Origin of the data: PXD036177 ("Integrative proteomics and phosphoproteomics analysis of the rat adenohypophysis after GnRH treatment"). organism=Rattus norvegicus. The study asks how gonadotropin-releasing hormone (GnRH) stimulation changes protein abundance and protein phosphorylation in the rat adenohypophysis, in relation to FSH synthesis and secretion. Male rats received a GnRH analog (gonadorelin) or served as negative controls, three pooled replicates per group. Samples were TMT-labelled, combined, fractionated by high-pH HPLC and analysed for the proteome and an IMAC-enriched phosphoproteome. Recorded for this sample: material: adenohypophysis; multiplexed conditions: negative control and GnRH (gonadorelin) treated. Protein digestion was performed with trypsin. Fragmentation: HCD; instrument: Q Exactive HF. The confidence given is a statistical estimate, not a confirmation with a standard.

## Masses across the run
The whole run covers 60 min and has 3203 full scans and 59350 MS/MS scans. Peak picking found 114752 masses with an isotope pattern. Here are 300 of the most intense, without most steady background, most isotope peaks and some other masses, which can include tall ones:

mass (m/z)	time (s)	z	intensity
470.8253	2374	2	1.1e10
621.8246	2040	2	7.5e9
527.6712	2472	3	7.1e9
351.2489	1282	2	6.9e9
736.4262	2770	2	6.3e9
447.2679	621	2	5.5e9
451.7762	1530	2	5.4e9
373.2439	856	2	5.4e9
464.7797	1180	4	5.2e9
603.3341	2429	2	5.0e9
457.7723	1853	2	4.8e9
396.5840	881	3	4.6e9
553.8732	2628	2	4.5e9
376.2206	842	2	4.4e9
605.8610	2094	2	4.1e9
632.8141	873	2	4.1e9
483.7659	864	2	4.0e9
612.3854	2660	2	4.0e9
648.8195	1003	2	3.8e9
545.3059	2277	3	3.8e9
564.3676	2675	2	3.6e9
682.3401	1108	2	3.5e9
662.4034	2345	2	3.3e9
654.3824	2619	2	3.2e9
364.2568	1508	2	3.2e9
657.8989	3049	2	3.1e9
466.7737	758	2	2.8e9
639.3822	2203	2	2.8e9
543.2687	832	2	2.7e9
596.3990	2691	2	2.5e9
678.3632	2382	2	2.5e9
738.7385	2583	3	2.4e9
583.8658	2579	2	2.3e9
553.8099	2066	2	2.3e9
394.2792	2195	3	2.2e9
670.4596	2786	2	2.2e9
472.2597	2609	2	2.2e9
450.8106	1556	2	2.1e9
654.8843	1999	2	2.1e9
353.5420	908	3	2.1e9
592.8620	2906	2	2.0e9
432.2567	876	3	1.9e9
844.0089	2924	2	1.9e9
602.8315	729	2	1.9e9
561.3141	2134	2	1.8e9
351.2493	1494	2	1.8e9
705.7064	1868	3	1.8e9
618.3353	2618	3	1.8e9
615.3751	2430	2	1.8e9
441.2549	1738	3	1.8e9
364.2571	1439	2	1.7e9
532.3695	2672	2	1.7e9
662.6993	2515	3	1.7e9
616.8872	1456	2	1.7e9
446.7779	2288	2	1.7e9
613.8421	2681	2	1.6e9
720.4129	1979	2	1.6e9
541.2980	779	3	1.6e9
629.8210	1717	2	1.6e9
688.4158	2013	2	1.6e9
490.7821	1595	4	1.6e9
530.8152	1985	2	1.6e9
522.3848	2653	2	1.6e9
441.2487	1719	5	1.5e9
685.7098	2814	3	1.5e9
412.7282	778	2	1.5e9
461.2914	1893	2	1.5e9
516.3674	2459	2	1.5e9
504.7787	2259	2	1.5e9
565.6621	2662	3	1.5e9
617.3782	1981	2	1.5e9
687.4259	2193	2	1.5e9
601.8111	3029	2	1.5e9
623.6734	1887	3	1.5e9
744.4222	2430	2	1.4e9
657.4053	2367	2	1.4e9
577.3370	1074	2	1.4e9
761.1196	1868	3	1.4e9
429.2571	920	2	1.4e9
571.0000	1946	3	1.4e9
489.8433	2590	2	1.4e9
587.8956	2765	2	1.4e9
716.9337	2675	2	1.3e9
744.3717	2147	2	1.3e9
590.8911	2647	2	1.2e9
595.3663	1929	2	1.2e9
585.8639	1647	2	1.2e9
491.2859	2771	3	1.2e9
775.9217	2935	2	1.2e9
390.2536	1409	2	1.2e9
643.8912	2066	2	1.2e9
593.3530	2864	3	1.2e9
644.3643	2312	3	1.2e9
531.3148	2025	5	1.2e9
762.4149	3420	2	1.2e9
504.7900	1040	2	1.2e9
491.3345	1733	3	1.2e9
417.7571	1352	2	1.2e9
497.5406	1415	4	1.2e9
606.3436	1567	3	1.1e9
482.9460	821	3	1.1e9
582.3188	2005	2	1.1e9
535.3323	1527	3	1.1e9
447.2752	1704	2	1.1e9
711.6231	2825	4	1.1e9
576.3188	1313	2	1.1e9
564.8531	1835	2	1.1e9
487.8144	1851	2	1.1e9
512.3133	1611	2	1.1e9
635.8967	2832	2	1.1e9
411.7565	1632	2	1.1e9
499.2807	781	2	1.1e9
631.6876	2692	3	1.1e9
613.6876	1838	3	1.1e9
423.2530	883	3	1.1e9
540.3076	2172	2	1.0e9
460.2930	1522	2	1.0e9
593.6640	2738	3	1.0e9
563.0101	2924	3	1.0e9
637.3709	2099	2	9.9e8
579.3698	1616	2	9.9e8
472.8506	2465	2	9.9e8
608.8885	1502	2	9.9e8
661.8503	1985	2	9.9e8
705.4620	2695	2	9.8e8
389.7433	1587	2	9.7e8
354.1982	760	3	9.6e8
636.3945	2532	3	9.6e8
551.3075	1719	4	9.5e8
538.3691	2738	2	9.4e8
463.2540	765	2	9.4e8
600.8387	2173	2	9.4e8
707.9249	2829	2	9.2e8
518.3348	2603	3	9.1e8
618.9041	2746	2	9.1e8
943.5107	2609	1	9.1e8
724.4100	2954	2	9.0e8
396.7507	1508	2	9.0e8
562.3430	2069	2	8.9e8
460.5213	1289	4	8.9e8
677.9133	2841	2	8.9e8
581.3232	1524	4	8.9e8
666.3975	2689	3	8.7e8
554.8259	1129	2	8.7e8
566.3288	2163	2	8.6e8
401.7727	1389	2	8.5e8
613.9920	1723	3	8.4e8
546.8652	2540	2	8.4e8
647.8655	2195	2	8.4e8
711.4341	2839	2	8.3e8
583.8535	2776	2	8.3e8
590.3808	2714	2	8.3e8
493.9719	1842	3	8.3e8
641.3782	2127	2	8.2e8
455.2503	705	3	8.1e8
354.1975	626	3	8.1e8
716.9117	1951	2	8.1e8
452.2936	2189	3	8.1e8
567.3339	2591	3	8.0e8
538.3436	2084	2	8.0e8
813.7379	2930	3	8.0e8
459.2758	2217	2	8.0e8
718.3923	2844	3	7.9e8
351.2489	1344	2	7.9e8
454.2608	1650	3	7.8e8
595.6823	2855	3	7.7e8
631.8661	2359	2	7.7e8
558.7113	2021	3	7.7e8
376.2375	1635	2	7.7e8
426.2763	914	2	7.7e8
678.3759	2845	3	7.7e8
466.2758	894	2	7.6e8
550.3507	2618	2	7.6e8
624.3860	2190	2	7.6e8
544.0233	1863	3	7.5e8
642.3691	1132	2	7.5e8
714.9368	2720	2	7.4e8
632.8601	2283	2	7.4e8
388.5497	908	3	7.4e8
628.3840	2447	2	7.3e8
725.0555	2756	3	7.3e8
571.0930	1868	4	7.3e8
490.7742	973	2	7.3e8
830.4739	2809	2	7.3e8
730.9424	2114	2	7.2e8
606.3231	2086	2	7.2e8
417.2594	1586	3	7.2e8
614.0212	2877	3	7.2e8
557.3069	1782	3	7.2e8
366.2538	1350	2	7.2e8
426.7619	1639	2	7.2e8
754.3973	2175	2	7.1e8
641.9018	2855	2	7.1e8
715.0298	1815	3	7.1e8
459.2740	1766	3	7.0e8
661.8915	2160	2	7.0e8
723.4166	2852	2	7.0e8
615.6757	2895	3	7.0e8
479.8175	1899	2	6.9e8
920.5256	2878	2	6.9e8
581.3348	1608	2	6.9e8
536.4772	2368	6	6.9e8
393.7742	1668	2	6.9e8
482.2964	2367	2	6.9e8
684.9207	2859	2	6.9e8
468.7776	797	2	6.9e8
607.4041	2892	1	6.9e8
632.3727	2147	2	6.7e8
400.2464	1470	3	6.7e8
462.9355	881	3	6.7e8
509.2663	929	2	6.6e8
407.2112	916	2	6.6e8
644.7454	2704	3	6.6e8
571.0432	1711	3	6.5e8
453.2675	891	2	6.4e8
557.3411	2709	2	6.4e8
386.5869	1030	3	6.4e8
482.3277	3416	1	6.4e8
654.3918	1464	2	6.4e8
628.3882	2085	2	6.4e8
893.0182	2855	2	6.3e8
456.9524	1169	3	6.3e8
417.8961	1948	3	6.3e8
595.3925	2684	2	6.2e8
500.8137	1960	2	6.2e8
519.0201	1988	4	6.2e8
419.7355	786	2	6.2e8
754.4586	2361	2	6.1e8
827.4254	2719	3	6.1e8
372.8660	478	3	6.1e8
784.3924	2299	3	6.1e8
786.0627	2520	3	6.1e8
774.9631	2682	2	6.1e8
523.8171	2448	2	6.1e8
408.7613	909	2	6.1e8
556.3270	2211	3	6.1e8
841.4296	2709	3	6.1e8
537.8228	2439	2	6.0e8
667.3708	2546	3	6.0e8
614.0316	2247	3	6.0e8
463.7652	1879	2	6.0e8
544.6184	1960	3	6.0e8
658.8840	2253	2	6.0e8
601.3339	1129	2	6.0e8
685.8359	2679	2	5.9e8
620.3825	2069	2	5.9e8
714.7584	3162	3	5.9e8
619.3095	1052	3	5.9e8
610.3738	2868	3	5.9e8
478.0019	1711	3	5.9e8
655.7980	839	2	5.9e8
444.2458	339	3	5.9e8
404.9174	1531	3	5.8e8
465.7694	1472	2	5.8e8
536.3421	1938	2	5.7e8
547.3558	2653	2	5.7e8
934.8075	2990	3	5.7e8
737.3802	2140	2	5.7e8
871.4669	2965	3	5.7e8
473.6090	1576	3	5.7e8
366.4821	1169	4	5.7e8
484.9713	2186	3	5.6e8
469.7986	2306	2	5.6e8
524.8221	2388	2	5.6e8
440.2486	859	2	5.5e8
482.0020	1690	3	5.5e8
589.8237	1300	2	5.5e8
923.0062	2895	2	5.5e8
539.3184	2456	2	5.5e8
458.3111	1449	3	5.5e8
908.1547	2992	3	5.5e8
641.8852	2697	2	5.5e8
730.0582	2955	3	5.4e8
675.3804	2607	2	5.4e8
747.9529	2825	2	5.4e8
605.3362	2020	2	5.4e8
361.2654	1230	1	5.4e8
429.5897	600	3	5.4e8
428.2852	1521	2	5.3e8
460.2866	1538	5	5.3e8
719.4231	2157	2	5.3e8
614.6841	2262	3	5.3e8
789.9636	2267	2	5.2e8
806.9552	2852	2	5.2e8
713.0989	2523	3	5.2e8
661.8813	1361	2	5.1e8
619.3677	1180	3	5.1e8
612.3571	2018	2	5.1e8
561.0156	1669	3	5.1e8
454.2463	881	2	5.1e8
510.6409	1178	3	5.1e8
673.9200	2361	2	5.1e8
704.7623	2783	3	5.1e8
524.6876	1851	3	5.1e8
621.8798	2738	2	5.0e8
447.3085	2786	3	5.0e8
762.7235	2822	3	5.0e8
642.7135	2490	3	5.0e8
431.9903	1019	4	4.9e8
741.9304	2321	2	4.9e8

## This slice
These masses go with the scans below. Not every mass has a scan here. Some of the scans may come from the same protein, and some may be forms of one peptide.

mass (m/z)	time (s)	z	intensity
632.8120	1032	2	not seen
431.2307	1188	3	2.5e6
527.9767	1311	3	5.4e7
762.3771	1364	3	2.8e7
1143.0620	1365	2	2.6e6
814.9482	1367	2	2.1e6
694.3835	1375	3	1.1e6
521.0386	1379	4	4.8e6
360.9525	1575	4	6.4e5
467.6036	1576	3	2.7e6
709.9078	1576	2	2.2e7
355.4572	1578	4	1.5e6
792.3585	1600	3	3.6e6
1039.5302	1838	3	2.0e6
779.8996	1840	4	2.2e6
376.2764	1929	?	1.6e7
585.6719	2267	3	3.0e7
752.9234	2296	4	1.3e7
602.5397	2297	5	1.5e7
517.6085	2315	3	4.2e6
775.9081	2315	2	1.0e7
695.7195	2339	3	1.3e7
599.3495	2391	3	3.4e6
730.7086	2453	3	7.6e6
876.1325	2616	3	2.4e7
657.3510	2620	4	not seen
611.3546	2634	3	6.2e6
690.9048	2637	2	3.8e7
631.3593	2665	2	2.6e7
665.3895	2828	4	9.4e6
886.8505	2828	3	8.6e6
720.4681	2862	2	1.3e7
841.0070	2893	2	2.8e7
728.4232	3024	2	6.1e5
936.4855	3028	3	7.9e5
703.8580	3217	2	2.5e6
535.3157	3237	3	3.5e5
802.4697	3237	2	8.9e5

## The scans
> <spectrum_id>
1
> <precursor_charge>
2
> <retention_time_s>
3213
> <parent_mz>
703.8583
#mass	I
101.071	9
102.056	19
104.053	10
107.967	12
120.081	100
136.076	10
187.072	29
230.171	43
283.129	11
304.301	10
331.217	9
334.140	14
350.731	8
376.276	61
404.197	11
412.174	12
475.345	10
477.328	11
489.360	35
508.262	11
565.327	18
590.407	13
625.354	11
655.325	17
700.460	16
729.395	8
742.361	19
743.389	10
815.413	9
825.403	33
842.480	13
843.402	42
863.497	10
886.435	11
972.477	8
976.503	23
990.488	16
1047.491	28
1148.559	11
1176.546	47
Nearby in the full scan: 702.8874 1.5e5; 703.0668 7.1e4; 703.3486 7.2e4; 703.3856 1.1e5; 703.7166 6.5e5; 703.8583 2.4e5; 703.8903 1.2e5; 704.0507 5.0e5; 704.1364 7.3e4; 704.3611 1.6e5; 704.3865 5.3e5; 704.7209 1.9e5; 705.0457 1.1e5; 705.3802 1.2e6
Ions assigned: {"120.081": "F immonium", "1176.546": "b8", "230.171": "intact tag", "843.402": "b5", "825.403": "b5-H2O", "187.072": "int GE", "1047.491": "b7", "742.361": "b4", "102.056": "E immonium", "655.325": "b3", "990.488": "b6", "334.140": "int FGE", "508.262": "b2", "136.076": "Y immonium", "815.413": "a5", "972.477": "b6-H2O"}
Putative IDs:
  [TMT6plex]-DYFSTFGEVL | confident, 99%
Source protein: TAR DNA-binding protein 43 (Tardbp, A0A8I6GLU8)

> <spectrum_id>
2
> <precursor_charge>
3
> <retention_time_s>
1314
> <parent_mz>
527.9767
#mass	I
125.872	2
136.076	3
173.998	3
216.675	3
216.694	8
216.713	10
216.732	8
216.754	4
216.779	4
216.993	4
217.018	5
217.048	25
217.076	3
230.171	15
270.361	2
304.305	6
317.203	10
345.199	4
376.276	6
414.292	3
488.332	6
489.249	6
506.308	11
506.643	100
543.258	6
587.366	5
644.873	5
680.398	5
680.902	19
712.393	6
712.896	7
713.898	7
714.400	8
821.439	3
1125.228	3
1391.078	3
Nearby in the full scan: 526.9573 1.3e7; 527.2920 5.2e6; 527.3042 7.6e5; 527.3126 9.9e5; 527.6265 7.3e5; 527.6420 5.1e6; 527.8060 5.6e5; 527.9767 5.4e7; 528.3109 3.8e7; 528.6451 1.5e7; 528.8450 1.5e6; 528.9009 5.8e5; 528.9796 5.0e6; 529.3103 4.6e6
Ions assigned: none made
Putative IDs: not identified

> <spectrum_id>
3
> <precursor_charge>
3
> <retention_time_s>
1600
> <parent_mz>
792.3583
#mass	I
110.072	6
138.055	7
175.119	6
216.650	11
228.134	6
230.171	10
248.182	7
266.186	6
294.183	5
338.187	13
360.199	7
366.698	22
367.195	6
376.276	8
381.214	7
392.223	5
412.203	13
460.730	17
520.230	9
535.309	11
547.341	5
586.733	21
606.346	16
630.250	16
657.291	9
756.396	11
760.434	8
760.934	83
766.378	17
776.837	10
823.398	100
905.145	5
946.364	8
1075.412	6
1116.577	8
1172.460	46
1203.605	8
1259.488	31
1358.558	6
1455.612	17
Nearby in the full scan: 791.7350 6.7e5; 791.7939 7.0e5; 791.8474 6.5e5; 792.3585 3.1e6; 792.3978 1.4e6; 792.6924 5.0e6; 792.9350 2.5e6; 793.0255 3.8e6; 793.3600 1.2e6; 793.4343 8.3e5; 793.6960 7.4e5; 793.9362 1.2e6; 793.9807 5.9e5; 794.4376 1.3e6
Ions assigned: {"823.398": "b6", "1172.460": "y9", "1259.488": "y10", "586.733": "y9^2", "1455.612": "y12", "766.378": "b5", "606.346": "b4", "630.250": "y10^2", "535.309": "b3", "776.837": "y13^2", "230.171": "intact tag", "657.291": "y5", "520.230": "y4", "1116.577": "b9", "1203.605": "b10", "946.364": "y7", "381.214": "int PPVS", "360.199": "y3", "175.119": "y1", "1358.558": "y11", "110.072": "H immonium", "1075.412": "y8", "294.183": "int PPV"}
Putative IDs:
  [TMT6plex]-FSAAC[Carbamidomethyl]GPPVSPEC[Carbamidomethyl]EHC[Carbamidomethyl]GQR | confident, 99%
Source protein: tRNA (guanine(26)-N(2))-dimethyltransferase (Trmt1, A0A140UHW6)

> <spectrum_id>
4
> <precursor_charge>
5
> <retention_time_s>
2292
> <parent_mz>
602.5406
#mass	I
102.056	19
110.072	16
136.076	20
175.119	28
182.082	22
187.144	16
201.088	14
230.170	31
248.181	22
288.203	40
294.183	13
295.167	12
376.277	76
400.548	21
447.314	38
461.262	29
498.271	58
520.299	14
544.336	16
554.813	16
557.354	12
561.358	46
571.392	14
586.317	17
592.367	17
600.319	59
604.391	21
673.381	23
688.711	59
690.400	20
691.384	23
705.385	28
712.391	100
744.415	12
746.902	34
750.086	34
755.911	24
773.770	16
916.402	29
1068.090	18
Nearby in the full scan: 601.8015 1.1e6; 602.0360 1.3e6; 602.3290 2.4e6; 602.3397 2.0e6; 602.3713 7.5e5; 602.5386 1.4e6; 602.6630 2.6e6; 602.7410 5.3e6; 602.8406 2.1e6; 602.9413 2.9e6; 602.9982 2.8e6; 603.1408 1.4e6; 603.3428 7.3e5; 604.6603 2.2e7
Ions assigned: {"712.391": "b15^3", "376.277": "y1", "688.711": "b14^3", "561.358": "y3", "447.314": "y2", "750.086": "b16^3", "230.170": "intact tag", "673.381": "y4-NH3", "690.400": "y4", "102.056": "E immonium", "1068.090": "b15^2", "592.367": "b7^2", "110.072": "H immonium", "544.336": "y3-NH3", "773.770": "b17^3", "201.088": "int EA", "744.415": "y5-NH3", "557.354": "b3"}
Putative IDs:
  [TMT6plex]-IVDK[TMT6plex]PGDHDRETLEAIAENAK[TMT6plex] | probable, 90%
Source protein: CCA tRNA nucleotidyltransferase 1, mitochondrial (Trnt1, Q4VBH2)

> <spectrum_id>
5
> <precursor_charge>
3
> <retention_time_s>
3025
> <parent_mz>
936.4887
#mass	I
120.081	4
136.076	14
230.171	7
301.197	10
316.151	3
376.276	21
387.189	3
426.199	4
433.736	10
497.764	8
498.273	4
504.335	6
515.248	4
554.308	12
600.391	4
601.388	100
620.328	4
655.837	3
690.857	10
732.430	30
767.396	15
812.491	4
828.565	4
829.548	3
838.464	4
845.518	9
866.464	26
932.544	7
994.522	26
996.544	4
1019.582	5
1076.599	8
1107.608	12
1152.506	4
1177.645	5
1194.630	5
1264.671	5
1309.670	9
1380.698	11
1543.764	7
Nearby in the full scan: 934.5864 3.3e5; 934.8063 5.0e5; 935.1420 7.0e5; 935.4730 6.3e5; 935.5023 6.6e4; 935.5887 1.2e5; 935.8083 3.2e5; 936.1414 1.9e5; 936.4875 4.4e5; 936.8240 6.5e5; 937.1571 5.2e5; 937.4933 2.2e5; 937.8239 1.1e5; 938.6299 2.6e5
Ions assigned: {"601.388": "y3", "732.430": "y4", "866.464": "b5", "994.522": "b6", "376.276": "y1", "767.396": "b4", "136.076": "Y immonium", "1107.608": "b7", "1380.698": "b10", "301.197": "y3^2", "845.518": "y5", "1309.670": "b9", "1076.599": "y8", "230.171": "intact tag", "932.544": "y6", "1543.764": "b11", "504.335": "y2", "1264.671": "y10", "1177.645": "y9", "1194.630": "b8", "1019.582": "y7", "620.328": "b3", "838.464": "a5", "120.081": "F immonium", "387.189": "int LSDA", "316.151": "int LSD"}
Putative IDs:
  [TMT6plex]-EFNFVQLSDAYSTGSSLMPQK[TMT6plex] | confident, 99%
Source protein: Argininosuccinate lyase (Asl, P20673)

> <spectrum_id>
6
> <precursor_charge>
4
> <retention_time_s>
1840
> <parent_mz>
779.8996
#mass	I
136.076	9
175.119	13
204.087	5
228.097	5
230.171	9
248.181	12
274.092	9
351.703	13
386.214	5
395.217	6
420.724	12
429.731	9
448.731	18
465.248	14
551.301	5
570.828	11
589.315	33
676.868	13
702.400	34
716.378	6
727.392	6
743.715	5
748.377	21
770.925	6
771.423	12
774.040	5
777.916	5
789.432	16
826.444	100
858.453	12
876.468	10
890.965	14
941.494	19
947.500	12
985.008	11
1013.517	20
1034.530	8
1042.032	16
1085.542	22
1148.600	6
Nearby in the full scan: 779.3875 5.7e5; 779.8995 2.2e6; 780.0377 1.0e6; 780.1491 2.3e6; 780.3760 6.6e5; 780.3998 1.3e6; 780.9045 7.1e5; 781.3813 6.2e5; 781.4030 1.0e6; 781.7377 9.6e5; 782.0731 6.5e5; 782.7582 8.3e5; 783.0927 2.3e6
Ions assigned: {"826.444": "y15^2", "702.400": "b5", "589.315": "b4", "1085.542": "y21^2", "1013.517": "y19^2", "941.494": "y17^2", "1042.032": "y20^2", "789.432": "b6", "890.965": "y16^2", "175.119": "y1", "676.868": "y12^2", "947.500": "b8", "858.453": "b7-H2O", "771.423": "b6-H2O", "570.828": "y10^2", "985.008": "y18^2", "876.468": "b7", "230.171": "intact tag", "1034.530": "b9", "727.392": "y13^2", "551.301": "y15^3", "777.916": "y14^2"}
Putative IDs:
  [TMT6plex]-TNSGISSASGGSTEPTTPDSERPAQALLR | confident, 99%
Source protein: Ral GTPase-activating protein subunit beta (Ralgapb, P86410)

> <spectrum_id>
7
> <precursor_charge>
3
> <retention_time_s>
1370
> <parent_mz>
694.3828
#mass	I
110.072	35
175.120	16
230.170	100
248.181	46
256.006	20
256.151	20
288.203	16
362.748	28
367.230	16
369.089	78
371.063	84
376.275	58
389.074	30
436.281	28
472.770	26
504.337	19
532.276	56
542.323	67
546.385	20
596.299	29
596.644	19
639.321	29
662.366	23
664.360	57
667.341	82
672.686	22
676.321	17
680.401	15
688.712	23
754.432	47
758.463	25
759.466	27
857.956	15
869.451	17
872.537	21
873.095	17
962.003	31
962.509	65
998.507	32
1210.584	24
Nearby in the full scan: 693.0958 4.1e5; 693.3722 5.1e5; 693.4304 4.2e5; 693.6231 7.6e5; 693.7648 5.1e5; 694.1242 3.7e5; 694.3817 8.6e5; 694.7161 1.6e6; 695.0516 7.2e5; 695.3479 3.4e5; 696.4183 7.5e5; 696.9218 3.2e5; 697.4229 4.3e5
Ions assigned: {"230.170": "intact tag", "542.323": "b5^2", "376.275": "y1", "664.360": "b7^2", "754.432": "y4", "110.072": "H immonium", "998.507": "y6", "436.281": "b3^2", "362.748": "b2^2", "1210.584": "y8", "688.712": "precursor-NH3^3", "504.337": "y2", "869.451": "y5", "367.230": "b1", "857.956": "y10^2"}
Putative IDs:
  [TMT6plex]-HK[TMT6plex]FPDEDSYQK[TMT6plex] | confident, 99%
Source protein: Phosphofurin acidic cluster sorting protein 1 (Pacs1, O88588)

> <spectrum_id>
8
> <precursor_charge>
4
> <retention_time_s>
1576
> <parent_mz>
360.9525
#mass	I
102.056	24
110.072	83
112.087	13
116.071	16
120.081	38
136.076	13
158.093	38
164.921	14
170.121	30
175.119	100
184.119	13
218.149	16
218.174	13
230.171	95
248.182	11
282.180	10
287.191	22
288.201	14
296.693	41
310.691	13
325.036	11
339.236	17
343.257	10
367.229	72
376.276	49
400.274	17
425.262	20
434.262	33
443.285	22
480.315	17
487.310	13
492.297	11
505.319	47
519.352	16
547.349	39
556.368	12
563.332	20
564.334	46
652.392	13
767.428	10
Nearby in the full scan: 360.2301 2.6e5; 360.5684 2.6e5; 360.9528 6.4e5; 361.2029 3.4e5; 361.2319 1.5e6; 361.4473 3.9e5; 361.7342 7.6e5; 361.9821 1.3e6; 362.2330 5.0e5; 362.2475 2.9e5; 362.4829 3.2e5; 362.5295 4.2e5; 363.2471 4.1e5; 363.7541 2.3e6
Ions assigned: {"230.171": "intact tag", "110.072": "H immonium", "367.229": "b1", "376.276": "y1", "505.319": "y2", "120.081": "F immonium", "102.056": "E immonium", "339.236": "a1", "480.315": "b2", "310.691": "b4-H2O^2", "184.119": "b1^2", "487.310": "y2-H2O", "652.392": "y3", "282.180": "b3-H2O^2"}
Putative IDs:
  [TMT6plex]-HLTGEFEK[TMT6plex], carrying a sodium ion in place of a proton (+21.982 Da) at an undetermined site | probable, 90%
Source protein: GTP-binding nuclear protein Ran (Ran, P62828) (or a close relative)

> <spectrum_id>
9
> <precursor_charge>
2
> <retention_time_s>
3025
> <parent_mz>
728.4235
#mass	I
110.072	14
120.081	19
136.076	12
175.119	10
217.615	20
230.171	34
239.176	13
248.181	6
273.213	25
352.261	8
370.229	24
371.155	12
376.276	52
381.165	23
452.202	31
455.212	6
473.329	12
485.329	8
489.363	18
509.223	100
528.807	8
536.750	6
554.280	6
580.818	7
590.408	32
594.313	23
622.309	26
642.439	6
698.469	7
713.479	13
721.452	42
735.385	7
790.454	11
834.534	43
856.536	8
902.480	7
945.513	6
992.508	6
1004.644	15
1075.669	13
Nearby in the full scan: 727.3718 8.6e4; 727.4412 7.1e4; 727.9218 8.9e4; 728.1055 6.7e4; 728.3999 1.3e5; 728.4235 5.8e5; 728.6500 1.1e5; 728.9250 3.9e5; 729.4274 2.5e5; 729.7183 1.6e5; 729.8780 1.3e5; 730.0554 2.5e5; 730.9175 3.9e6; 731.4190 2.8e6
Ions assigned: {"509.223": "b3", "376.276": "y1", "834.534": "y5", "721.452": "y4", "230.171": "intact tag", "590.408": "y3", "452.202": "b2", "622.309": "b4", "594.313": "a4", "381.165": "b1", "489.363": "y2", "1004.644": "y7", "1075.669": "y8"}
Putative IDs:
  [TMT6plex]-C[Trioxidation]AGLLMTLK[TMT6plex] | probable, 90%
Source protein: Argininosuccinate lyase (Asl, P20673)

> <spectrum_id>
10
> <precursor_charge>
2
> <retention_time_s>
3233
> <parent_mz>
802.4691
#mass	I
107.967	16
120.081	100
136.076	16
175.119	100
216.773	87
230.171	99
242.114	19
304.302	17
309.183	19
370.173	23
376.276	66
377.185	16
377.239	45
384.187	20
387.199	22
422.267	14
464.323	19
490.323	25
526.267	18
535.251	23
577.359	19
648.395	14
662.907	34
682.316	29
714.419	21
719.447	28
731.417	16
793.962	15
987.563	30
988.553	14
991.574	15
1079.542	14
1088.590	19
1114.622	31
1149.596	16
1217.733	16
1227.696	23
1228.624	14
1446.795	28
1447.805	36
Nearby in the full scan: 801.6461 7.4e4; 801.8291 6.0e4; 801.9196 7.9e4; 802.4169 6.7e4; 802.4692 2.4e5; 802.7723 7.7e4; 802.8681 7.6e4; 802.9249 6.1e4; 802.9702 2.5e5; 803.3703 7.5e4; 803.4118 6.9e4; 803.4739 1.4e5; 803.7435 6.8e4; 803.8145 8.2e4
Ions assigned: {"175.119": "y1", "120.081": "F immonium", "230.171": "intact tag", "377.239": "b1", "1114.622": "y10", "490.323": "b2", "1227.696": "y11", "370.173": "y3-NH3", "387.199": "y3", "714.419": "y6", "577.359": "b3", "1217.733": "b9", "991.574": "b7", "793.962": "precursor-NH3^2", "648.395": "b4"}
Putative IDs:
  [TMT6plex]-FISALETILPDR | confident, 99%
Source protein: Ral GTPase-activating protein subunit beta (Ralgapb, P86410)

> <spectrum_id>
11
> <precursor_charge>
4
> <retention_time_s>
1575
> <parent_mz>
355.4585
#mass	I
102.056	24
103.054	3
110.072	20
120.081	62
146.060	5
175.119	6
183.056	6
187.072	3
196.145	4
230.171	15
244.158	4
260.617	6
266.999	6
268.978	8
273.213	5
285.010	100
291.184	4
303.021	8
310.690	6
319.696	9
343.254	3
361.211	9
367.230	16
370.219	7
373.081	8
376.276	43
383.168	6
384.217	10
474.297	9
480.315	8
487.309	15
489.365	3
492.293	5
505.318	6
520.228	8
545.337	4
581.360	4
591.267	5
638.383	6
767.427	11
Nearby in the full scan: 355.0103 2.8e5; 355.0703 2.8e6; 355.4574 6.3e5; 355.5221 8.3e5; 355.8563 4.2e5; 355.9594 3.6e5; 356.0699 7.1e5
Compared with scan 8, this peptide measures about 21.98 Da lighter. Recurring here: that scan's b1, b2, y1 and y2.
Ions assigned: {"120.081": "F immonium", "376.276": "y1", "102.056": "E immonium", "110.072": "H immonium", "367.230": "b1", "230.171": "intact tag", "487.309": "y2-H2O", "767.427": "b5", "384.217": "b5^2", "319.696": "b4^2", "480.315": "b2", "505.318": "y2", "638.383": "b4", "310.690": "b4-H2O^2", "291.184": "b3^2", "581.360": "b3", "244.158": "y2-H2O^2", "187.072": "int GE"}
Putative IDs:
  [TMT6plex]-HLTGEFEK[TMT6plex] | confident, 99%
Source protein: GTP-binding nuclear protein Ran (Ran, P62828) (or a close relative)

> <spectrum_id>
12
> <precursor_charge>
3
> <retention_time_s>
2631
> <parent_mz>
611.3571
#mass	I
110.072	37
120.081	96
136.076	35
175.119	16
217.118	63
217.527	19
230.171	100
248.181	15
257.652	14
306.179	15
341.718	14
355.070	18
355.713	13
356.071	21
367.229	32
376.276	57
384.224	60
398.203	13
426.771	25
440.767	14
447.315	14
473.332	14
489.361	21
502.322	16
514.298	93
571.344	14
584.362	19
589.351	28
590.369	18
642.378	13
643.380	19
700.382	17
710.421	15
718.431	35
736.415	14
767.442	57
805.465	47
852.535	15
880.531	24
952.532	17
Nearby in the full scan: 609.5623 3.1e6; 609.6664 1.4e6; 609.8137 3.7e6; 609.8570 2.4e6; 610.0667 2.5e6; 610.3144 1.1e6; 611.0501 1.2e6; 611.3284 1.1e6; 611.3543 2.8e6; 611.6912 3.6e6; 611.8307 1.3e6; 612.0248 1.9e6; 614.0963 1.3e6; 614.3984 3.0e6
Ions assigned: {"230.171": "intact tag", "120.081": "F immonium", "514.298": "b2", "217.118": "y2", "384.224": "b5^2", "767.442": "b5", "805.465": "y6", "110.072": "H immonium", "718.431": "y5", "367.229": "b1", "589.351": "int SGSK[TMT6plex]", "880.531": "b6", "952.532": "y7", "502.322": "int GSK[TMT6plex]", "306.179": "b3^2", "710.421": "b4", "852.535": "a6", "440.767": "b6^2", "257.652": "b2^2", "355.713": "b4^2"}
Putative IDs:
  [TMT6plex]-HFPVGLFSGSK[TMT6plex]PT | confident, 99%
Source protein: Phosphofurin acidic cluster sorting protein 1 (Pacs1, O88588)

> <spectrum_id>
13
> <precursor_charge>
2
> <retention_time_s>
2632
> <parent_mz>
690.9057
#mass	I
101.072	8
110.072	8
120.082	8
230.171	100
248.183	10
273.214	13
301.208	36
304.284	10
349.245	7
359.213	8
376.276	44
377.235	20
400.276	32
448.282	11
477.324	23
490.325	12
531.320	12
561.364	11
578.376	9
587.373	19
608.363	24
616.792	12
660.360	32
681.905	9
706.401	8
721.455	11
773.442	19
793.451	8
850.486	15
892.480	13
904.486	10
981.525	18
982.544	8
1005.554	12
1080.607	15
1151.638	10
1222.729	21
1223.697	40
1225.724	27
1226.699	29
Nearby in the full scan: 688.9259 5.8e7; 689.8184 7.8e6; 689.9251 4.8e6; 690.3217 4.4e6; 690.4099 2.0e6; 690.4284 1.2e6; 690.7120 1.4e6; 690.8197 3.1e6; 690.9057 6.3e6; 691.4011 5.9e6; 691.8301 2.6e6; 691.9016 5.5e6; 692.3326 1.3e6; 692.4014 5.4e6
Ions assigned: {"230.171": "intact tag", "376.276": "y1", "301.208": "b1", "400.276": "b2", "660.360": "b4", "608.363": "y3", "477.324": "y2", "773.442": "b5", "981.525": "y6", "1080.607": "y7", "850.486": "y5", "273.214": "a1", "531.320": "b3", "721.455": "y4", "904.486": "b6", "681.905": "precursor-H2O^2"}
Putative IDs:
  [TMT6plex]-AVMEIMTK[TMT6plex] | confident, 99%
Source protein: Endophilin-A1 (Sh3gl2, O35179)

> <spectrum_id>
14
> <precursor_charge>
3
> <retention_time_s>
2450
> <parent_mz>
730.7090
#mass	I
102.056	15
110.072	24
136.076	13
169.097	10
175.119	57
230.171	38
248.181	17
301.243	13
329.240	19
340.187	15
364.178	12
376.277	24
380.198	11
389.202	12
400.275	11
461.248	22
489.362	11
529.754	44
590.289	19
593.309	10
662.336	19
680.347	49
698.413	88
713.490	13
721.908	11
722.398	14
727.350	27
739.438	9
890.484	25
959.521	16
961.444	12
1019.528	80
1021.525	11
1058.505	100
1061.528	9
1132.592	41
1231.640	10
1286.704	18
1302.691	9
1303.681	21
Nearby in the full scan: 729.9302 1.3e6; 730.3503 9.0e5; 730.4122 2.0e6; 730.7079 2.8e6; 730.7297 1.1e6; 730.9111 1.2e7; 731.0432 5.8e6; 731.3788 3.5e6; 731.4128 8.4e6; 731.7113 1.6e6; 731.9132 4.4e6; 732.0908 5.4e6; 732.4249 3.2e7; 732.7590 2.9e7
Ions assigned: {"1058.505": "y10", "1019.528": "b7", "175.119": "y1", "680.347": "b4", "529.754": "y10^2", "230.171": "intact tag", "727.350": "y7", "890.484": "b6", "110.072": "H immonium", "461.248": "y5", "590.289": "y6", "662.336": "b4-H2O", "102.056": "E immonium", "340.187": "int PLE", "136.076": "Y immonium", "961.444": "y9", "364.178": "y7^2", "169.097": "int PA", "593.309": "b3"}
Putative IDs:
  [TMT6plex]-FSESPLEIPAYHEGASAR | confident, 99%
Source protein: Double zinc ribbon and ankyrin repeat-containing protein 1 (Dzank1, D4A039)

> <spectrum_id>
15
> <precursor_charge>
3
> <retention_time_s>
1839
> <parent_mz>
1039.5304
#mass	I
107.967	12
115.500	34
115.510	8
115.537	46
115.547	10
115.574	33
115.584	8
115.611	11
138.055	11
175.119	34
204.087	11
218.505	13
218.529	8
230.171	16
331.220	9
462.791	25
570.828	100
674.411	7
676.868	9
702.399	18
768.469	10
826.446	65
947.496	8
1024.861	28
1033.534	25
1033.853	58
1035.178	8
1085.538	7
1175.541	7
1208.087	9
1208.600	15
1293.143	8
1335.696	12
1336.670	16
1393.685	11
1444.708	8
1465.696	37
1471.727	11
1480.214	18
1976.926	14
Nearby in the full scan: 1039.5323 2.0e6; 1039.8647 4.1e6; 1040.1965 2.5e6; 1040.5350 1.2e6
Same neutral mass as scan 6, at another charge and at about the same time. Recurring here: that scan's b5, b8, y1, y10^2, y12^2, y15^2 and y21^2.
Ions assigned: {"570.828": "y10^2", "826.446": "y15^2", "1033.853": "precursor-NH3^3", "1465.696": "b14", "175.119": "y1", "1033.534": "precursor-H2O^3", "462.791": "y8^2", "702.399": "b5", "1336.670": "b13", "230.171": "intact tag", "1976.926": "b19", "1335.696": "y12-NH3", "1471.727": "b28^2", "1393.685": "y28^2", "768.469": "y7", "676.868": "y12^2", "331.220": "b1", "1208.087": "y24^2", "1293.143": "y26^2", "947.496": "b8", "1085.538": "y21^2"}
Putative IDs:
  [TMT6plex]-TNSGISSASGGSTEPTTPDSERPAQALLR | probable, 90%
Source protein: Ral GTPase-activating protein subunit beta (Ralgapb, P86410)

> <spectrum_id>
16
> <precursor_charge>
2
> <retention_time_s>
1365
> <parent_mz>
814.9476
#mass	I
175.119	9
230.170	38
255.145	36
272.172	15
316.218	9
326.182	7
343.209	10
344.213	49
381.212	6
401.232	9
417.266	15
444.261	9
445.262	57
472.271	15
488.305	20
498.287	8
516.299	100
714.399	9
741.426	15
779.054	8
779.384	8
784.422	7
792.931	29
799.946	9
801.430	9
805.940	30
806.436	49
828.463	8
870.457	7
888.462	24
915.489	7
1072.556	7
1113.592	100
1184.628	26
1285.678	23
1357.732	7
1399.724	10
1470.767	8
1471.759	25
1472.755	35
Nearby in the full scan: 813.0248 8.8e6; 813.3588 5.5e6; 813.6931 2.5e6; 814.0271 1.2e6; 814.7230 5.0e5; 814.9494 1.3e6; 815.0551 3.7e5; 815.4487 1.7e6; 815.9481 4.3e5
Ions assigned: {"1113.592": "y11", "516.299": "b3", "445.262": "b2", "806.436": "precursor-NH3^2", "344.213": "b1", "230.170": "intact tag", "255.145": "y2-NH3", "805.940": "precursor-H2O^2", "1184.628": "y12", "888.462": "b7", "1285.678": "y13", "488.305": "a3", "272.172": "y2", "417.266": "a2", "741.426": "y7", "343.209": "y3", "444.261": "y4", "801.430": "b6", "714.399": "b5", "316.218": "a1", "175.119": "y1", "498.287": "b3-H2O", "828.463": "y8", "870.457": "b7-H2O", "326.182": "y3-NH3", "1072.556": "b9", "915.489": "y9"}
Putative IDs:
  [TMT6plex]-NTAPTSSPSITAPR | confident, 99%
Source protein: Fetuin-B (Fetub, Q9QX79)

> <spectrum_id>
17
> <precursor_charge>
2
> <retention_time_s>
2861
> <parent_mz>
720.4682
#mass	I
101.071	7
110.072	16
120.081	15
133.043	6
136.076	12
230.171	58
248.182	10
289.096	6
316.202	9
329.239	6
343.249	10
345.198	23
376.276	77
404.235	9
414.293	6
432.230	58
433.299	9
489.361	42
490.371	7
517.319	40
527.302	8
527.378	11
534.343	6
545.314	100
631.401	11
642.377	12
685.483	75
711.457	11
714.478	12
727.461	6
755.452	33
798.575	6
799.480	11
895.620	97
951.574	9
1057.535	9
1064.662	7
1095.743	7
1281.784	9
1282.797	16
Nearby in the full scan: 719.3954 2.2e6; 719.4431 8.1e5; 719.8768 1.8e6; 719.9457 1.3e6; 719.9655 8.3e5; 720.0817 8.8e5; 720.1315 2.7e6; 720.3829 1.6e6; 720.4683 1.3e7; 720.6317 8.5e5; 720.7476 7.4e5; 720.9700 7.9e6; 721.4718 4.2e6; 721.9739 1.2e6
Ions assigned: {"545.314": "b3", "895.620": "y6", "376.276": "y1", "685.483": "y4", "432.230": "b2", "230.171": "intact tag", "489.361": "y2", "517.319": "a3", "755.452": "b5", "345.198": "b1", "711.457": "precursor-H2O^2", "343.249": "y4^2", "951.574": "b7", "404.235": "a2", "527.302": "b3-H2O", "1095.743": "y8", "1064.662": "b8", "798.575": "y5", "727.461": "a5"}
Putative IDs:
  [TMT6plex]-DSIPLPVIK[TMT6plex] | confident, 99%
Source protein: Ral GTPase-activating protein subunit beta (Ralgapb, P86410)

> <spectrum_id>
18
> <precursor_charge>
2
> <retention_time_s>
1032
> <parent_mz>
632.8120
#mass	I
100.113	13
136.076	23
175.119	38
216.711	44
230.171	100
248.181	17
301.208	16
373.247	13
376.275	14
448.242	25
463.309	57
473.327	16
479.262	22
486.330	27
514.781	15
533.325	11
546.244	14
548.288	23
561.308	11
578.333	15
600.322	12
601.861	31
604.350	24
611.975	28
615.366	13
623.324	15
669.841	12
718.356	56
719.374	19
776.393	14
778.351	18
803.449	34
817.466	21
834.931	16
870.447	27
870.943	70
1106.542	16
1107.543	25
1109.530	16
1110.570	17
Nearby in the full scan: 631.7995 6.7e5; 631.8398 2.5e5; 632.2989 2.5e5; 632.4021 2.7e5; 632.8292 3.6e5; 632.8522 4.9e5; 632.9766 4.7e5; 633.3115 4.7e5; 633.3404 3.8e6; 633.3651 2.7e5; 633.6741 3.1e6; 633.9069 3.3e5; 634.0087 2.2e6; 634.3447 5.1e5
Ions assigned: none made
Putative IDs: unassigned

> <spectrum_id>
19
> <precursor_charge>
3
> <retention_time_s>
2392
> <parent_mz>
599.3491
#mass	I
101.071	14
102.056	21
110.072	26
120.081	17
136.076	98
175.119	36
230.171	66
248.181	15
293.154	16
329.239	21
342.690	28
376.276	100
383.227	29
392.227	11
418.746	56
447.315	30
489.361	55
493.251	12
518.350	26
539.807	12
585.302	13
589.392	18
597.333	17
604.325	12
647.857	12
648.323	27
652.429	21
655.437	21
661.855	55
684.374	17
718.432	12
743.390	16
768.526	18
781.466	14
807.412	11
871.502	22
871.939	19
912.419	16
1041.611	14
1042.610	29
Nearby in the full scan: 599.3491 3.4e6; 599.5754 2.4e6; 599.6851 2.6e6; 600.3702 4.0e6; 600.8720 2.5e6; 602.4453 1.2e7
Ions assigned: {"376.276": "y1", "230.171": "intact tag", "418.746": "b6^2", "447.315": "y2", "383.227": "b5^2", "110.072": "H immonium", "518.350": "y3", "329.239": "b1", "102.056": "E immonium", "589.392": "y4", "539.807": "b8^2", "604.325": "b9^2", "718.432": "y5"}
Putative IDs:
  [TMT6plex]-VHVAEALEEAAAK[TMT6plex] | confident, 99%
Source protein: DNA-binding protein REPIN1 (Repin1, Q68H95)

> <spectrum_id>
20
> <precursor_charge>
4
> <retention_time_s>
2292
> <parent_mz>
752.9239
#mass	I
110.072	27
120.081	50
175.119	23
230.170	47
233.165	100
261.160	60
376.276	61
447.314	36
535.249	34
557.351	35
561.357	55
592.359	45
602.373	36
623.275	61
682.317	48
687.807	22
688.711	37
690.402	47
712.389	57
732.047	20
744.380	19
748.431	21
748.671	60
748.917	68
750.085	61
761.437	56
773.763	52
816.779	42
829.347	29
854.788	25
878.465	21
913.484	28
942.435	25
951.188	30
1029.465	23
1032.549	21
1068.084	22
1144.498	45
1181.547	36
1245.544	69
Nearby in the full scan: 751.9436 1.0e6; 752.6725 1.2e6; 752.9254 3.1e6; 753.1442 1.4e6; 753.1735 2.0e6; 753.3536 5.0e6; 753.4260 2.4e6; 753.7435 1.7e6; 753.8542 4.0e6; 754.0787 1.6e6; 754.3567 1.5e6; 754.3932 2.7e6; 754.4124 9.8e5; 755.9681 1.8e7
The same neutral mass as scan 4, at another charge and at about the same time. Shared peaks include scan 4's b15^2, b15^3, b16^3, b17^3, y1, y2, y3 and y4.
Ions assigned: {"748.917": "precursor-NH3^4+i", "376.276": "y1", "750.085": "b16^3", "748.671": "precursor-NH3^4", "712.389": "b15^3", "761.437": "y5", "561.357": "y3", "773.763": "b17^3", "230.170": "intact tag", "690.402": "y4", "592.359": "b7^2", "816.779": "b18^3", "688.711": "b14^3", "447.314": "y2", "557.351": "b3", "913.484": "y14^2", "110.072": "H immonium", "854.788": "b19^3", "1068.084": "b15^2", "878.465": "b20^3"}
Putative IDs:
  [TMT6plex]-IVDK[TMT6plex]PGDHDRETLEAIAENAK[TMT6plex] | probable, 90%
Source protein: CCA tRNA nucleotidyltransferase 1, mitochondrial (Trnt1, Q4VBH2)

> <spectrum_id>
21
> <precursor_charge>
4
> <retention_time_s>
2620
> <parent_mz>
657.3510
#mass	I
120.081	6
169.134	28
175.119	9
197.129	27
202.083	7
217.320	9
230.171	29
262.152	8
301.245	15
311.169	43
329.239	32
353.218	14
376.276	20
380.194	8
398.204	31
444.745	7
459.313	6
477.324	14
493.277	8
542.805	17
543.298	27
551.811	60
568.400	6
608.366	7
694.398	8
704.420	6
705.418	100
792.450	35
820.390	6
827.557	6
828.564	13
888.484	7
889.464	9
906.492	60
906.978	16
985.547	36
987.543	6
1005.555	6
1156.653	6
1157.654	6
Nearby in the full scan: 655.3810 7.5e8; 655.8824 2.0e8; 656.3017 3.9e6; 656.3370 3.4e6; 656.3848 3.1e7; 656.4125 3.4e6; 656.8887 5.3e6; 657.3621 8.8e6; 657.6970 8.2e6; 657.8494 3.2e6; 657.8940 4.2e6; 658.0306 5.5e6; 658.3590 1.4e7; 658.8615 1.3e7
Ions assigned: {"230.171": "intact tag", "175.119": "y1", "262.152": "y2", "694.398": "b9^2", "888.484": "b12^2", "120.081": "F immonium", "820.390": "b6"}
Putative IDs:
  [TMT6plex]-ATDSSEPLK[TMT6plex]PYQDFVIDSR | probable, 90%
Source protein: CCA tRNA nucleotidyltransferase 1, mitochondrial (Trnt1, Q4VBH2)

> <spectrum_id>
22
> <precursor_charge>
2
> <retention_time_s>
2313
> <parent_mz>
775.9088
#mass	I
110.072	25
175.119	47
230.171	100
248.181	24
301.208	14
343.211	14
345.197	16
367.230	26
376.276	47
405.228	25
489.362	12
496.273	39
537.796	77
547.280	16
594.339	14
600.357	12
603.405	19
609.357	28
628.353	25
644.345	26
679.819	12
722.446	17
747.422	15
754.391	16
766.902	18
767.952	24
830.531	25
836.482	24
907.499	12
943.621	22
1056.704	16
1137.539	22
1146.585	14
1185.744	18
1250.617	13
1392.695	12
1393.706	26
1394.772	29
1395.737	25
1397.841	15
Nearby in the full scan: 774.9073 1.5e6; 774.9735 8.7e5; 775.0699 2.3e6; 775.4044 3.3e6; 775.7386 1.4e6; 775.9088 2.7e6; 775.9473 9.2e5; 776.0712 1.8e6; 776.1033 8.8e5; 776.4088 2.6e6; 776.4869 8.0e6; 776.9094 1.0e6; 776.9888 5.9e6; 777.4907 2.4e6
Ions assigned: {"230.171": "intact tag", "175.119": "y1", "405.228": "y3", "766.902": "precursor-H2O^2", "301.208": "b1", "1146.585": "b9", "1250.617": "y11"}
Putative IDs:
  [TMT6plex]-ASVESLSQDVMR | probable, 90%
Source protein: Vacuolar protein sorting-associated protein 52 homolog (Vps52, O55166)
Probable second peptide in the scan: [TMT6plex]-HEIININLK[TMT6plex]/2 at m/z 776.49, with y1 376.276, y2 489.362, b2 496.273, y3 603.405, b3 609.357, b4 722.446, y5 830.531, b5 836.482, y6 943.621, y7 1056.704, y8 1185.744

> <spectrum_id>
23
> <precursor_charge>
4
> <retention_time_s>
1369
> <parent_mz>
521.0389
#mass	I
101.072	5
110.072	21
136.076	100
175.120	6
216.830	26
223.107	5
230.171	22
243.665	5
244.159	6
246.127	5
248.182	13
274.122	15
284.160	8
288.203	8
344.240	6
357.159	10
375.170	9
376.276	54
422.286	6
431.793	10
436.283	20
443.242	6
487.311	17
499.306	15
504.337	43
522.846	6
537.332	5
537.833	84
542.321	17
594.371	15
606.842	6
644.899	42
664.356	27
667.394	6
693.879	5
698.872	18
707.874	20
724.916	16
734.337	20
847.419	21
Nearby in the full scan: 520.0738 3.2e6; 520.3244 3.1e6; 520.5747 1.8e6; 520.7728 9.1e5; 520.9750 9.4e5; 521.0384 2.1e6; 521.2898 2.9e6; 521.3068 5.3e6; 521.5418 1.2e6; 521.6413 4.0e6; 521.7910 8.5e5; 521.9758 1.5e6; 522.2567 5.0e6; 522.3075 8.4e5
Same neutral mass as scan 7, in a different charge state and at about the same time. The peaks in common include scan 7's b3^2, b5^2, b7^2, y1 and y2.
Ions assigned: {"136.076": "Y immonium", "376.276": "y1", "504.337": "y2", "664.356": "b7^2", "230.171": "intact tag", "110.072": "H immonium", "707.874": "b8^2", "436.283": "b3^2", "698.872": "b8-H2O^2", "487.311": "y2-NH3", "542.321": "b5^2", "667.394": "y3", "606.842": "b6^2", "244.159": "y2-NH3^2", "443.242": "b7^3", "101.072": "Q immonium"}
Putative IDs:
  [TMT6plex]-HK[TMT6plex]FPDEDSYQK[TMT6plex] | confident, 99%
Source protein: Phosphofurin acidic cluster sorting protein 1 (Pacs1, O88588)

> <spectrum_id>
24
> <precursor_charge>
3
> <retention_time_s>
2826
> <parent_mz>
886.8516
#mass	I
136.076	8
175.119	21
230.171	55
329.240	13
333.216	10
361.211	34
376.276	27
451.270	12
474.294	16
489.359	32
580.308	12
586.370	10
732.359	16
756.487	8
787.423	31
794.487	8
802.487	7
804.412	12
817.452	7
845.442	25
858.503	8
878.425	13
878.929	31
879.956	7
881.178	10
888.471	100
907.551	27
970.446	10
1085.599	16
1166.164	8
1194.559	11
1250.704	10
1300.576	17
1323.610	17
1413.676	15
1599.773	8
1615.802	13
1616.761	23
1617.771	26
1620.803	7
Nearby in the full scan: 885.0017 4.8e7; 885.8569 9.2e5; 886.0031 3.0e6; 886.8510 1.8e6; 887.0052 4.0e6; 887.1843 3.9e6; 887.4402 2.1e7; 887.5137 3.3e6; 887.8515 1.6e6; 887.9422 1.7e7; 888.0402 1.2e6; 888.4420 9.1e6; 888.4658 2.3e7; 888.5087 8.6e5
Ions assigned: {"230.171": "intact tag", "489.359": "y2", "376.276": "y1", "907.551": "y12^2", "845.442": "b5", "1085.599": "b15^2", "732.359": "b4", "329.240": "b1", "881.178": "precursor-NH3^3", "1250.704": "b9-NH3", "802.487": "y10^2", "817.452": "a5"}
Putative IDs:
  [TMT6plex]-VC[Carbamidomethyl]ENIPIVLC[Carbamidomethyl]GNK[TMT6plex]VDIK[TMT6plex] | probable, 90%
Source protein: GTP-binding nuclear protein Ran (Ran, P62828) (or a close relative)

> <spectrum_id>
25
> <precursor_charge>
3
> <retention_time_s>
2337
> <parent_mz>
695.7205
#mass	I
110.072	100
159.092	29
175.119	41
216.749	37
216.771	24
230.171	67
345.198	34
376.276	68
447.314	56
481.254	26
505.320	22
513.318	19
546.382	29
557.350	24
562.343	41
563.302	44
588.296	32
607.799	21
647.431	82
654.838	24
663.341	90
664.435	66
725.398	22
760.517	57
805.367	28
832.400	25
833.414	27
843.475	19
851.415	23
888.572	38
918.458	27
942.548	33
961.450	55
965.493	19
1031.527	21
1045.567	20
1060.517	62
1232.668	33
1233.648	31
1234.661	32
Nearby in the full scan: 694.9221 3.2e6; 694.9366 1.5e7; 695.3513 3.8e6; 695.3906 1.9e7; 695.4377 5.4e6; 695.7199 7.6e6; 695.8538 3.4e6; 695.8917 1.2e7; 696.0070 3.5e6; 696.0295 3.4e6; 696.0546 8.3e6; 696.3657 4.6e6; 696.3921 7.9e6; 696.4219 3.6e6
Ions assigned: {"110.072": "H immonium", "647.431": "y4", "376.276": "y1", "230.171": "intact tag", "1060.517": "b8", "760.517": "y5", "447.314": "y2", "961.450": "b7", "563.302": "b3", "888.572": "y6", "546.382": "y3", "832.400": "b6", "513.318": "y7^2"}
Putative IDs:
  [TMT6plex]-FADGPDEVHQLTVAK[TMT6plex] | confident, 99%
Source protein: Similar to acetyl-coA dehydrogenase-related (111.6 kD) (5G231) (Predicted) (RGD1310159_predicted, A6J1D4)

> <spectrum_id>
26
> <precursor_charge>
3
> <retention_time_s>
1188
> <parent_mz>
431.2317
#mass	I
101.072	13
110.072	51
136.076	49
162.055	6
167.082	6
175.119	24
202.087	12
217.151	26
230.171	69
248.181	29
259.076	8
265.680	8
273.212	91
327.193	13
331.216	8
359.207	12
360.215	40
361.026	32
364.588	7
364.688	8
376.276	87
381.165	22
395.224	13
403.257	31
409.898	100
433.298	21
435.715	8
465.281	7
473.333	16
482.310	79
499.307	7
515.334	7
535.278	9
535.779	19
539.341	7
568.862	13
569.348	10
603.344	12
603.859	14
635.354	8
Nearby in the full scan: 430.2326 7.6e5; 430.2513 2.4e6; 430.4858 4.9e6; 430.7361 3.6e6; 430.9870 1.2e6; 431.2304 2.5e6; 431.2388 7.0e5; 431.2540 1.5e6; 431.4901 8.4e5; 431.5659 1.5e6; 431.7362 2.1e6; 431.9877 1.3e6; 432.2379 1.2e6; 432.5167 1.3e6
Ions assigned: none made
Putative IDs: not identified

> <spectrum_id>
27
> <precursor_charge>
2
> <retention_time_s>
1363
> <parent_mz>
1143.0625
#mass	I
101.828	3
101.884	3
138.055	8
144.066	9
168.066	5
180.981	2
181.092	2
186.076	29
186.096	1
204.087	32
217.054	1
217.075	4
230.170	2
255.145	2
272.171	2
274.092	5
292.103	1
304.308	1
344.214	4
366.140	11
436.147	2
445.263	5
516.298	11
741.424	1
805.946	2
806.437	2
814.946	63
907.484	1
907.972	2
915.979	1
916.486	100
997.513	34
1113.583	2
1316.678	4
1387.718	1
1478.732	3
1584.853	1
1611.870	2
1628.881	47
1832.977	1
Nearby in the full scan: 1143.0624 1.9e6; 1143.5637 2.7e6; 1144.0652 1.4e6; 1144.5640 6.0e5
Ions assigned: none made
Putative IDs: no confident match

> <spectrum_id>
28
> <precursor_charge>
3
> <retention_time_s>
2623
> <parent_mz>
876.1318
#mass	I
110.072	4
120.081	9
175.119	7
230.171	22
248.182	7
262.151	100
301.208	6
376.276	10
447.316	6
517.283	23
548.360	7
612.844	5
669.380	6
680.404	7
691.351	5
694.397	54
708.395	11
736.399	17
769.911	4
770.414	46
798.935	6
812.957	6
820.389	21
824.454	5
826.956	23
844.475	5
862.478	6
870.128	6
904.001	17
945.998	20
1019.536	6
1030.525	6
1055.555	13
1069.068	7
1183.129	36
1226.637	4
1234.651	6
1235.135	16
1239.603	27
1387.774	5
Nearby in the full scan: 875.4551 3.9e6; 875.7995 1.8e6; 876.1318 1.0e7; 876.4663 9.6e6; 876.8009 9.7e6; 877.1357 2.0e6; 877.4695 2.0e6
Same neutral mass as scan 21, at another charge and at about the same time. Shared peaks include scan 21's b6, b9^2, y1 and y2.
Ions assigned: {"262.151": "y2", "694.397": "b9^2", "1183.129": "b17^2", "1239.603": "y10", "517.283": "b3", "230.171": "intact tag", "820.389": "b6", "945.998": "b13^2", "736.399": "y6", "904.001": "y13^2", "1055.555": "y16^2", "120.081": "F immonium", "175.119": "y1", "1069.068": "b15^2", "301.208": "b1", "798.935": "y11^2", "1019.536": "b14^2", "870.128": "precursor-H2O^3", "1030.525": "b8", "691.351": "b5", "1387.774": "b9", "824.454": "b11^2", "1226.637": "b18^2"}
Putative IDs:
  [TMT6plex]-ATDSSEPLK[TMT6plex]PYQDFVIDSR | confident, 99%
Source protein: CCA tRNA nucleotidyltransferase 1, mitochondrial (Trnt1, Q4VBH2)

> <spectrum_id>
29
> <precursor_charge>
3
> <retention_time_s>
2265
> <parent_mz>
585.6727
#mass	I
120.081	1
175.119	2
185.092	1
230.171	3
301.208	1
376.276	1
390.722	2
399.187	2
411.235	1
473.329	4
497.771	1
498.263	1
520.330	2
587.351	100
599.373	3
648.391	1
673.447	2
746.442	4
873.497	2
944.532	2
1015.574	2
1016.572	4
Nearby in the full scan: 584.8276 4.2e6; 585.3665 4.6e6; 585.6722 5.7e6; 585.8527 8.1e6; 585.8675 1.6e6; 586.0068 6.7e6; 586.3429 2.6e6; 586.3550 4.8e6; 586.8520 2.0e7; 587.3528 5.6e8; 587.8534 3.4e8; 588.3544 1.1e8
Ions assigned: {"230.171": "intact tag", "520.330": "y3", "390.722": "b4^2", "376.276": "y1", "497.771": "b6^2", "648.391": "y4"}
Putative IDs:
  [TMT6plex]-HLWNVDLQGSK[TMT6plex] | probable, 90%
Source protein: Argininosuccinate lyase (Asl, P20673)

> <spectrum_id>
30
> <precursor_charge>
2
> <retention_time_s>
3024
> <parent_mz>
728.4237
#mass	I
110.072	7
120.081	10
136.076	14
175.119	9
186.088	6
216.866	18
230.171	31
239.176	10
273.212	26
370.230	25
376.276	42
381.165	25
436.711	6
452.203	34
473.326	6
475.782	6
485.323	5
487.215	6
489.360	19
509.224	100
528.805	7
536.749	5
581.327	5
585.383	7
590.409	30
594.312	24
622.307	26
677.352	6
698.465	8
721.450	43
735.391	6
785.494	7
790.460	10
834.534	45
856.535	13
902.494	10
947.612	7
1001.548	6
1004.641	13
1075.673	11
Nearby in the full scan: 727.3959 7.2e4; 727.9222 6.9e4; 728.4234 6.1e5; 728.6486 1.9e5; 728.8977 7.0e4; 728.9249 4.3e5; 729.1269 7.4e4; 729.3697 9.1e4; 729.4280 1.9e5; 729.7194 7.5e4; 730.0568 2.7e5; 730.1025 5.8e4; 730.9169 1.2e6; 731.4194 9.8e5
The same precursor as scan 9 and at about the same time. Shared peaks include scan 9's b4, y1, y2, y3, y4, y5, y7 and y8.
Ions assigned: {"509.224": "b3", "834.534": "y5", "721.450": "y4", "376.276": "y1", "452.203": "b2", "230.171": "intact tag", "590.409": "y3", "622.307": "b4", "381.165": "b1", "594.312": "a4", "489.360": "y2", "1004.641": "y7", "1075.673": "y8", "947.612": "y6", "735.391": "b5"}
Putative IDs:
  [TMT6plex]-C[Trioxidation]AGLLMTLK[TMT6plex] | probable, 90%
Source protein: Argininosuccinate lyase (Asl, P20673)

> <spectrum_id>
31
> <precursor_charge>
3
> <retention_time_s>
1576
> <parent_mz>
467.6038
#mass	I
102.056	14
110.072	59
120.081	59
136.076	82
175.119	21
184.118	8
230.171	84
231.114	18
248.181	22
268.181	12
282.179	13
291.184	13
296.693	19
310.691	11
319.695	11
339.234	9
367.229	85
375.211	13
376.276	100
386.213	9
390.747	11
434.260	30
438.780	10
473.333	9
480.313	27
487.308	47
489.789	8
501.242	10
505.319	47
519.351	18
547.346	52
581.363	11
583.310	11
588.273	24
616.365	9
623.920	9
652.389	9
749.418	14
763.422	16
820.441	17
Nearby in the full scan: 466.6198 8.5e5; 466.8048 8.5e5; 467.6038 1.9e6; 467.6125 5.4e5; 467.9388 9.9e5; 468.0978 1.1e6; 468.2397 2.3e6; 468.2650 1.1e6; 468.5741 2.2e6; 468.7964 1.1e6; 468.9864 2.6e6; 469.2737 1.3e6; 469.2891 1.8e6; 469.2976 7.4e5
Ions assigned: none made
Putative IDs: no peptide assigned

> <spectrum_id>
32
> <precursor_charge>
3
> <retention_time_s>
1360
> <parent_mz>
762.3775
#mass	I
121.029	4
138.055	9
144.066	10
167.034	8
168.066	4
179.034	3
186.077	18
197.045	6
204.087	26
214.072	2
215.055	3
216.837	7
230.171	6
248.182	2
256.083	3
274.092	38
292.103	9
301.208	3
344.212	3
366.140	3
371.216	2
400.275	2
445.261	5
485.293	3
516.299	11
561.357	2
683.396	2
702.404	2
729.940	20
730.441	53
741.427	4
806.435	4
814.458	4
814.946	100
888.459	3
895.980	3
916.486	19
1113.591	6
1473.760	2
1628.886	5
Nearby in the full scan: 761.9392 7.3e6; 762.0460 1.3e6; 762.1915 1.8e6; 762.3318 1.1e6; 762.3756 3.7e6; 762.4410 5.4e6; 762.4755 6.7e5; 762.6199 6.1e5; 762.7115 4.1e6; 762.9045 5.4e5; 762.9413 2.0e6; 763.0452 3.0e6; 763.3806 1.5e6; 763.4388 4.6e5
Ions assigned: none made
Putative IDs: no peptide assigned

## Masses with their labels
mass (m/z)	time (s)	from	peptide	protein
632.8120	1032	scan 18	unlabelled	-
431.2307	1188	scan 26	unlabelled	-
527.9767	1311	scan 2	unlabelled	-
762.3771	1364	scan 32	unlabelled	-
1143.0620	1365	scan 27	unlabelled	-
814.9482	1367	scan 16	[TMT6plex]-NTAPTSSPSITAPR	Fetub
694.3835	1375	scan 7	[TMT6plex]-HK[TMT6plex]FPDEDSYQK[TMT6plex]	Pacs1
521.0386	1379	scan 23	[TMT6plex]-HK[TMT6plex]FPDEDSYQK[TMT6plex]	Pacs1
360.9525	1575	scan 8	[TMT6plex]-HLTGEFEK[TMT6plex], carrying a sodium ion in place of a proton (+21.982 Da) at an undetermined site	Ran (or a close relative)
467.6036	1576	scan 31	unlabelled	-
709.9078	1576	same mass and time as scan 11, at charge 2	[TMT6plex]-HLTGEFEK[TMT6plex]	Ran (or a close relative)
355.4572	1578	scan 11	[TMT6plex]-HLTGEFEK[TMT6plex]	Ran (or a close relative)
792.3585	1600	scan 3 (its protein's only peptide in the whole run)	[TMT6plex]-FSAAC[Carbamidomethyl]GPPVSPEC[Carbamidomethyl]EHC[Carbamidomethyl]GQR	Trmt1 (rests on one peptide)
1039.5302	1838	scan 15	[TMT6plex]-TNSGISSASGGSTEPTTPDSERPAQALLR	Ralgapb
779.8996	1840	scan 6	[TMT6plex]-TNSGISSASGGSTEPTTPDSERPAQALLR	Ralgapb
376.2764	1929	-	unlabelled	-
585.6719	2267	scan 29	[TMT6plex]-HLWNVDLQGSK[TMT6plex]	Asl
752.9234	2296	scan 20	[TMT6plex]-IVDK[TMT6plex]PGDHDRETLEAIAENAK[TMT6plex]	Trnt1
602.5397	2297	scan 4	[TMT6plex]-IVDK[TMT6plex]PGDHDRETLEAIAENAK[TMT6plex]	Trnt1
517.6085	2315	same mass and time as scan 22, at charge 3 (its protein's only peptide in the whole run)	[TMT6plex]-ASVESLSQDVMR	Vps52 (rests on one peptide)
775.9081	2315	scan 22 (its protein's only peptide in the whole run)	[TMT6plex]-ASVESLSQDVMR	Vps52 (rests on one peptide)
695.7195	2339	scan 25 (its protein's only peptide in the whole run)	[TMT6plex]-FADGPDEVHQLTVAK[TMT6plex]	Similar to acetyl-coA dehydrogenase-related (111.6 kD) (5G231) (Predicted) (A6J1D4) (rests on one peptide)
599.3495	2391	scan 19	[TMT6plex]-VHVAEALEEAAAK[TMT6plex]	Repin1
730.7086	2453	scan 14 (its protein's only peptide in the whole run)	[TMT6plex]-FSESPLEIPAYHEGASAR	Dzank1 (rests on one peptide)
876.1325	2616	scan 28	[TMT6plex]-ATDSSEPLK[TMT6plex]PYQDFVIDSR	Trnt1
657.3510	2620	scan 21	[TMT6plex]-ATDSSEPLK[TMT6plex]PYQDFVIDSR	Trnt1
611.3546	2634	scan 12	[TMT6plex]-HFPVGLFSGSK[TMT6plex]PT	Pacs1
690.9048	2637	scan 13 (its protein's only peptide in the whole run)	[TMT6plex]-AVMEIMTK[TMT6plex]	Sh3gl2 (rests on one peptide)
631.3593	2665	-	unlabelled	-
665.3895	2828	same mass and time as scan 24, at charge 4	[TMT6plex]-VC[Carbamidomethyl]ENIPIVLC[Carbamidomethyl]GNK[TMT6plex]VDIK[TMT6plex]	Ran (or a close relative)
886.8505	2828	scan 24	[TMT6plex]-VC[Carbamidomethyl]ENIPIVLC[Carbamidomethyl]GNK[TMT6plex]VDIK[TMT6plex]	Ran (or a close relative)
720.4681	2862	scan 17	[TMT6plex]-DSIPLPVIK[TMT6plex]	Ralgapb
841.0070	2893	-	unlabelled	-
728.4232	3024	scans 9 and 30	[TMT6plex]-C[Trioxidation]AGLLMTLK[TMT6plex]	Asl
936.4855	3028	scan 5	[TMT6plex]-EFNFVQLSDAYSTGSSLMPQK[TMT6plex]	Asl
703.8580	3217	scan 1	[TMT6plex]-DYFSTFGEVL	Tardbp
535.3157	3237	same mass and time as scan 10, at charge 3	[TMT6plex]-FISALETILPDR	Ralgapb
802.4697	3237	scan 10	[TMT6plex]-FISALETILPDR	Ralgapb

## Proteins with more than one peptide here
- Scans 4, 20, 21 and 28: 2 peptides of CCA tRNA nucleotidyltransferase 1, mitochondrial (Trnt1, Q4VBH2). These scans cover residues 208-228 and 336-354 of its 434 residues.
- Scans 5, 9, 29 and 30: 3 peptides of Argininosuccinate lyase (Asl, P20673). These scans cover residues 33-43, 267-287 and 307-315 of its 461 residues.
- Scans 6, 10, 15 and 17: 3 peptides of Ral GTPase-activating protein subunit beta (Ralgapb, P86410). These scans cover residues 102-110, 575-586 and 708-736 of its 1484 residues.
- Scans 7, 12 and 23: 2 peptides of Phosphofurin acidic cluster sorting protein 1 (Pacs1, O88588). These scans cover residues 732-742 and 949-961 of its 961 residues.
- Scans 8, 11 and 24: 2 peptides of GTP-binding nuclear protein Ran (Ran, P62828). These scans cover residues 30-37 and 111-127 of its 216 residues. Each could also come from a close relative.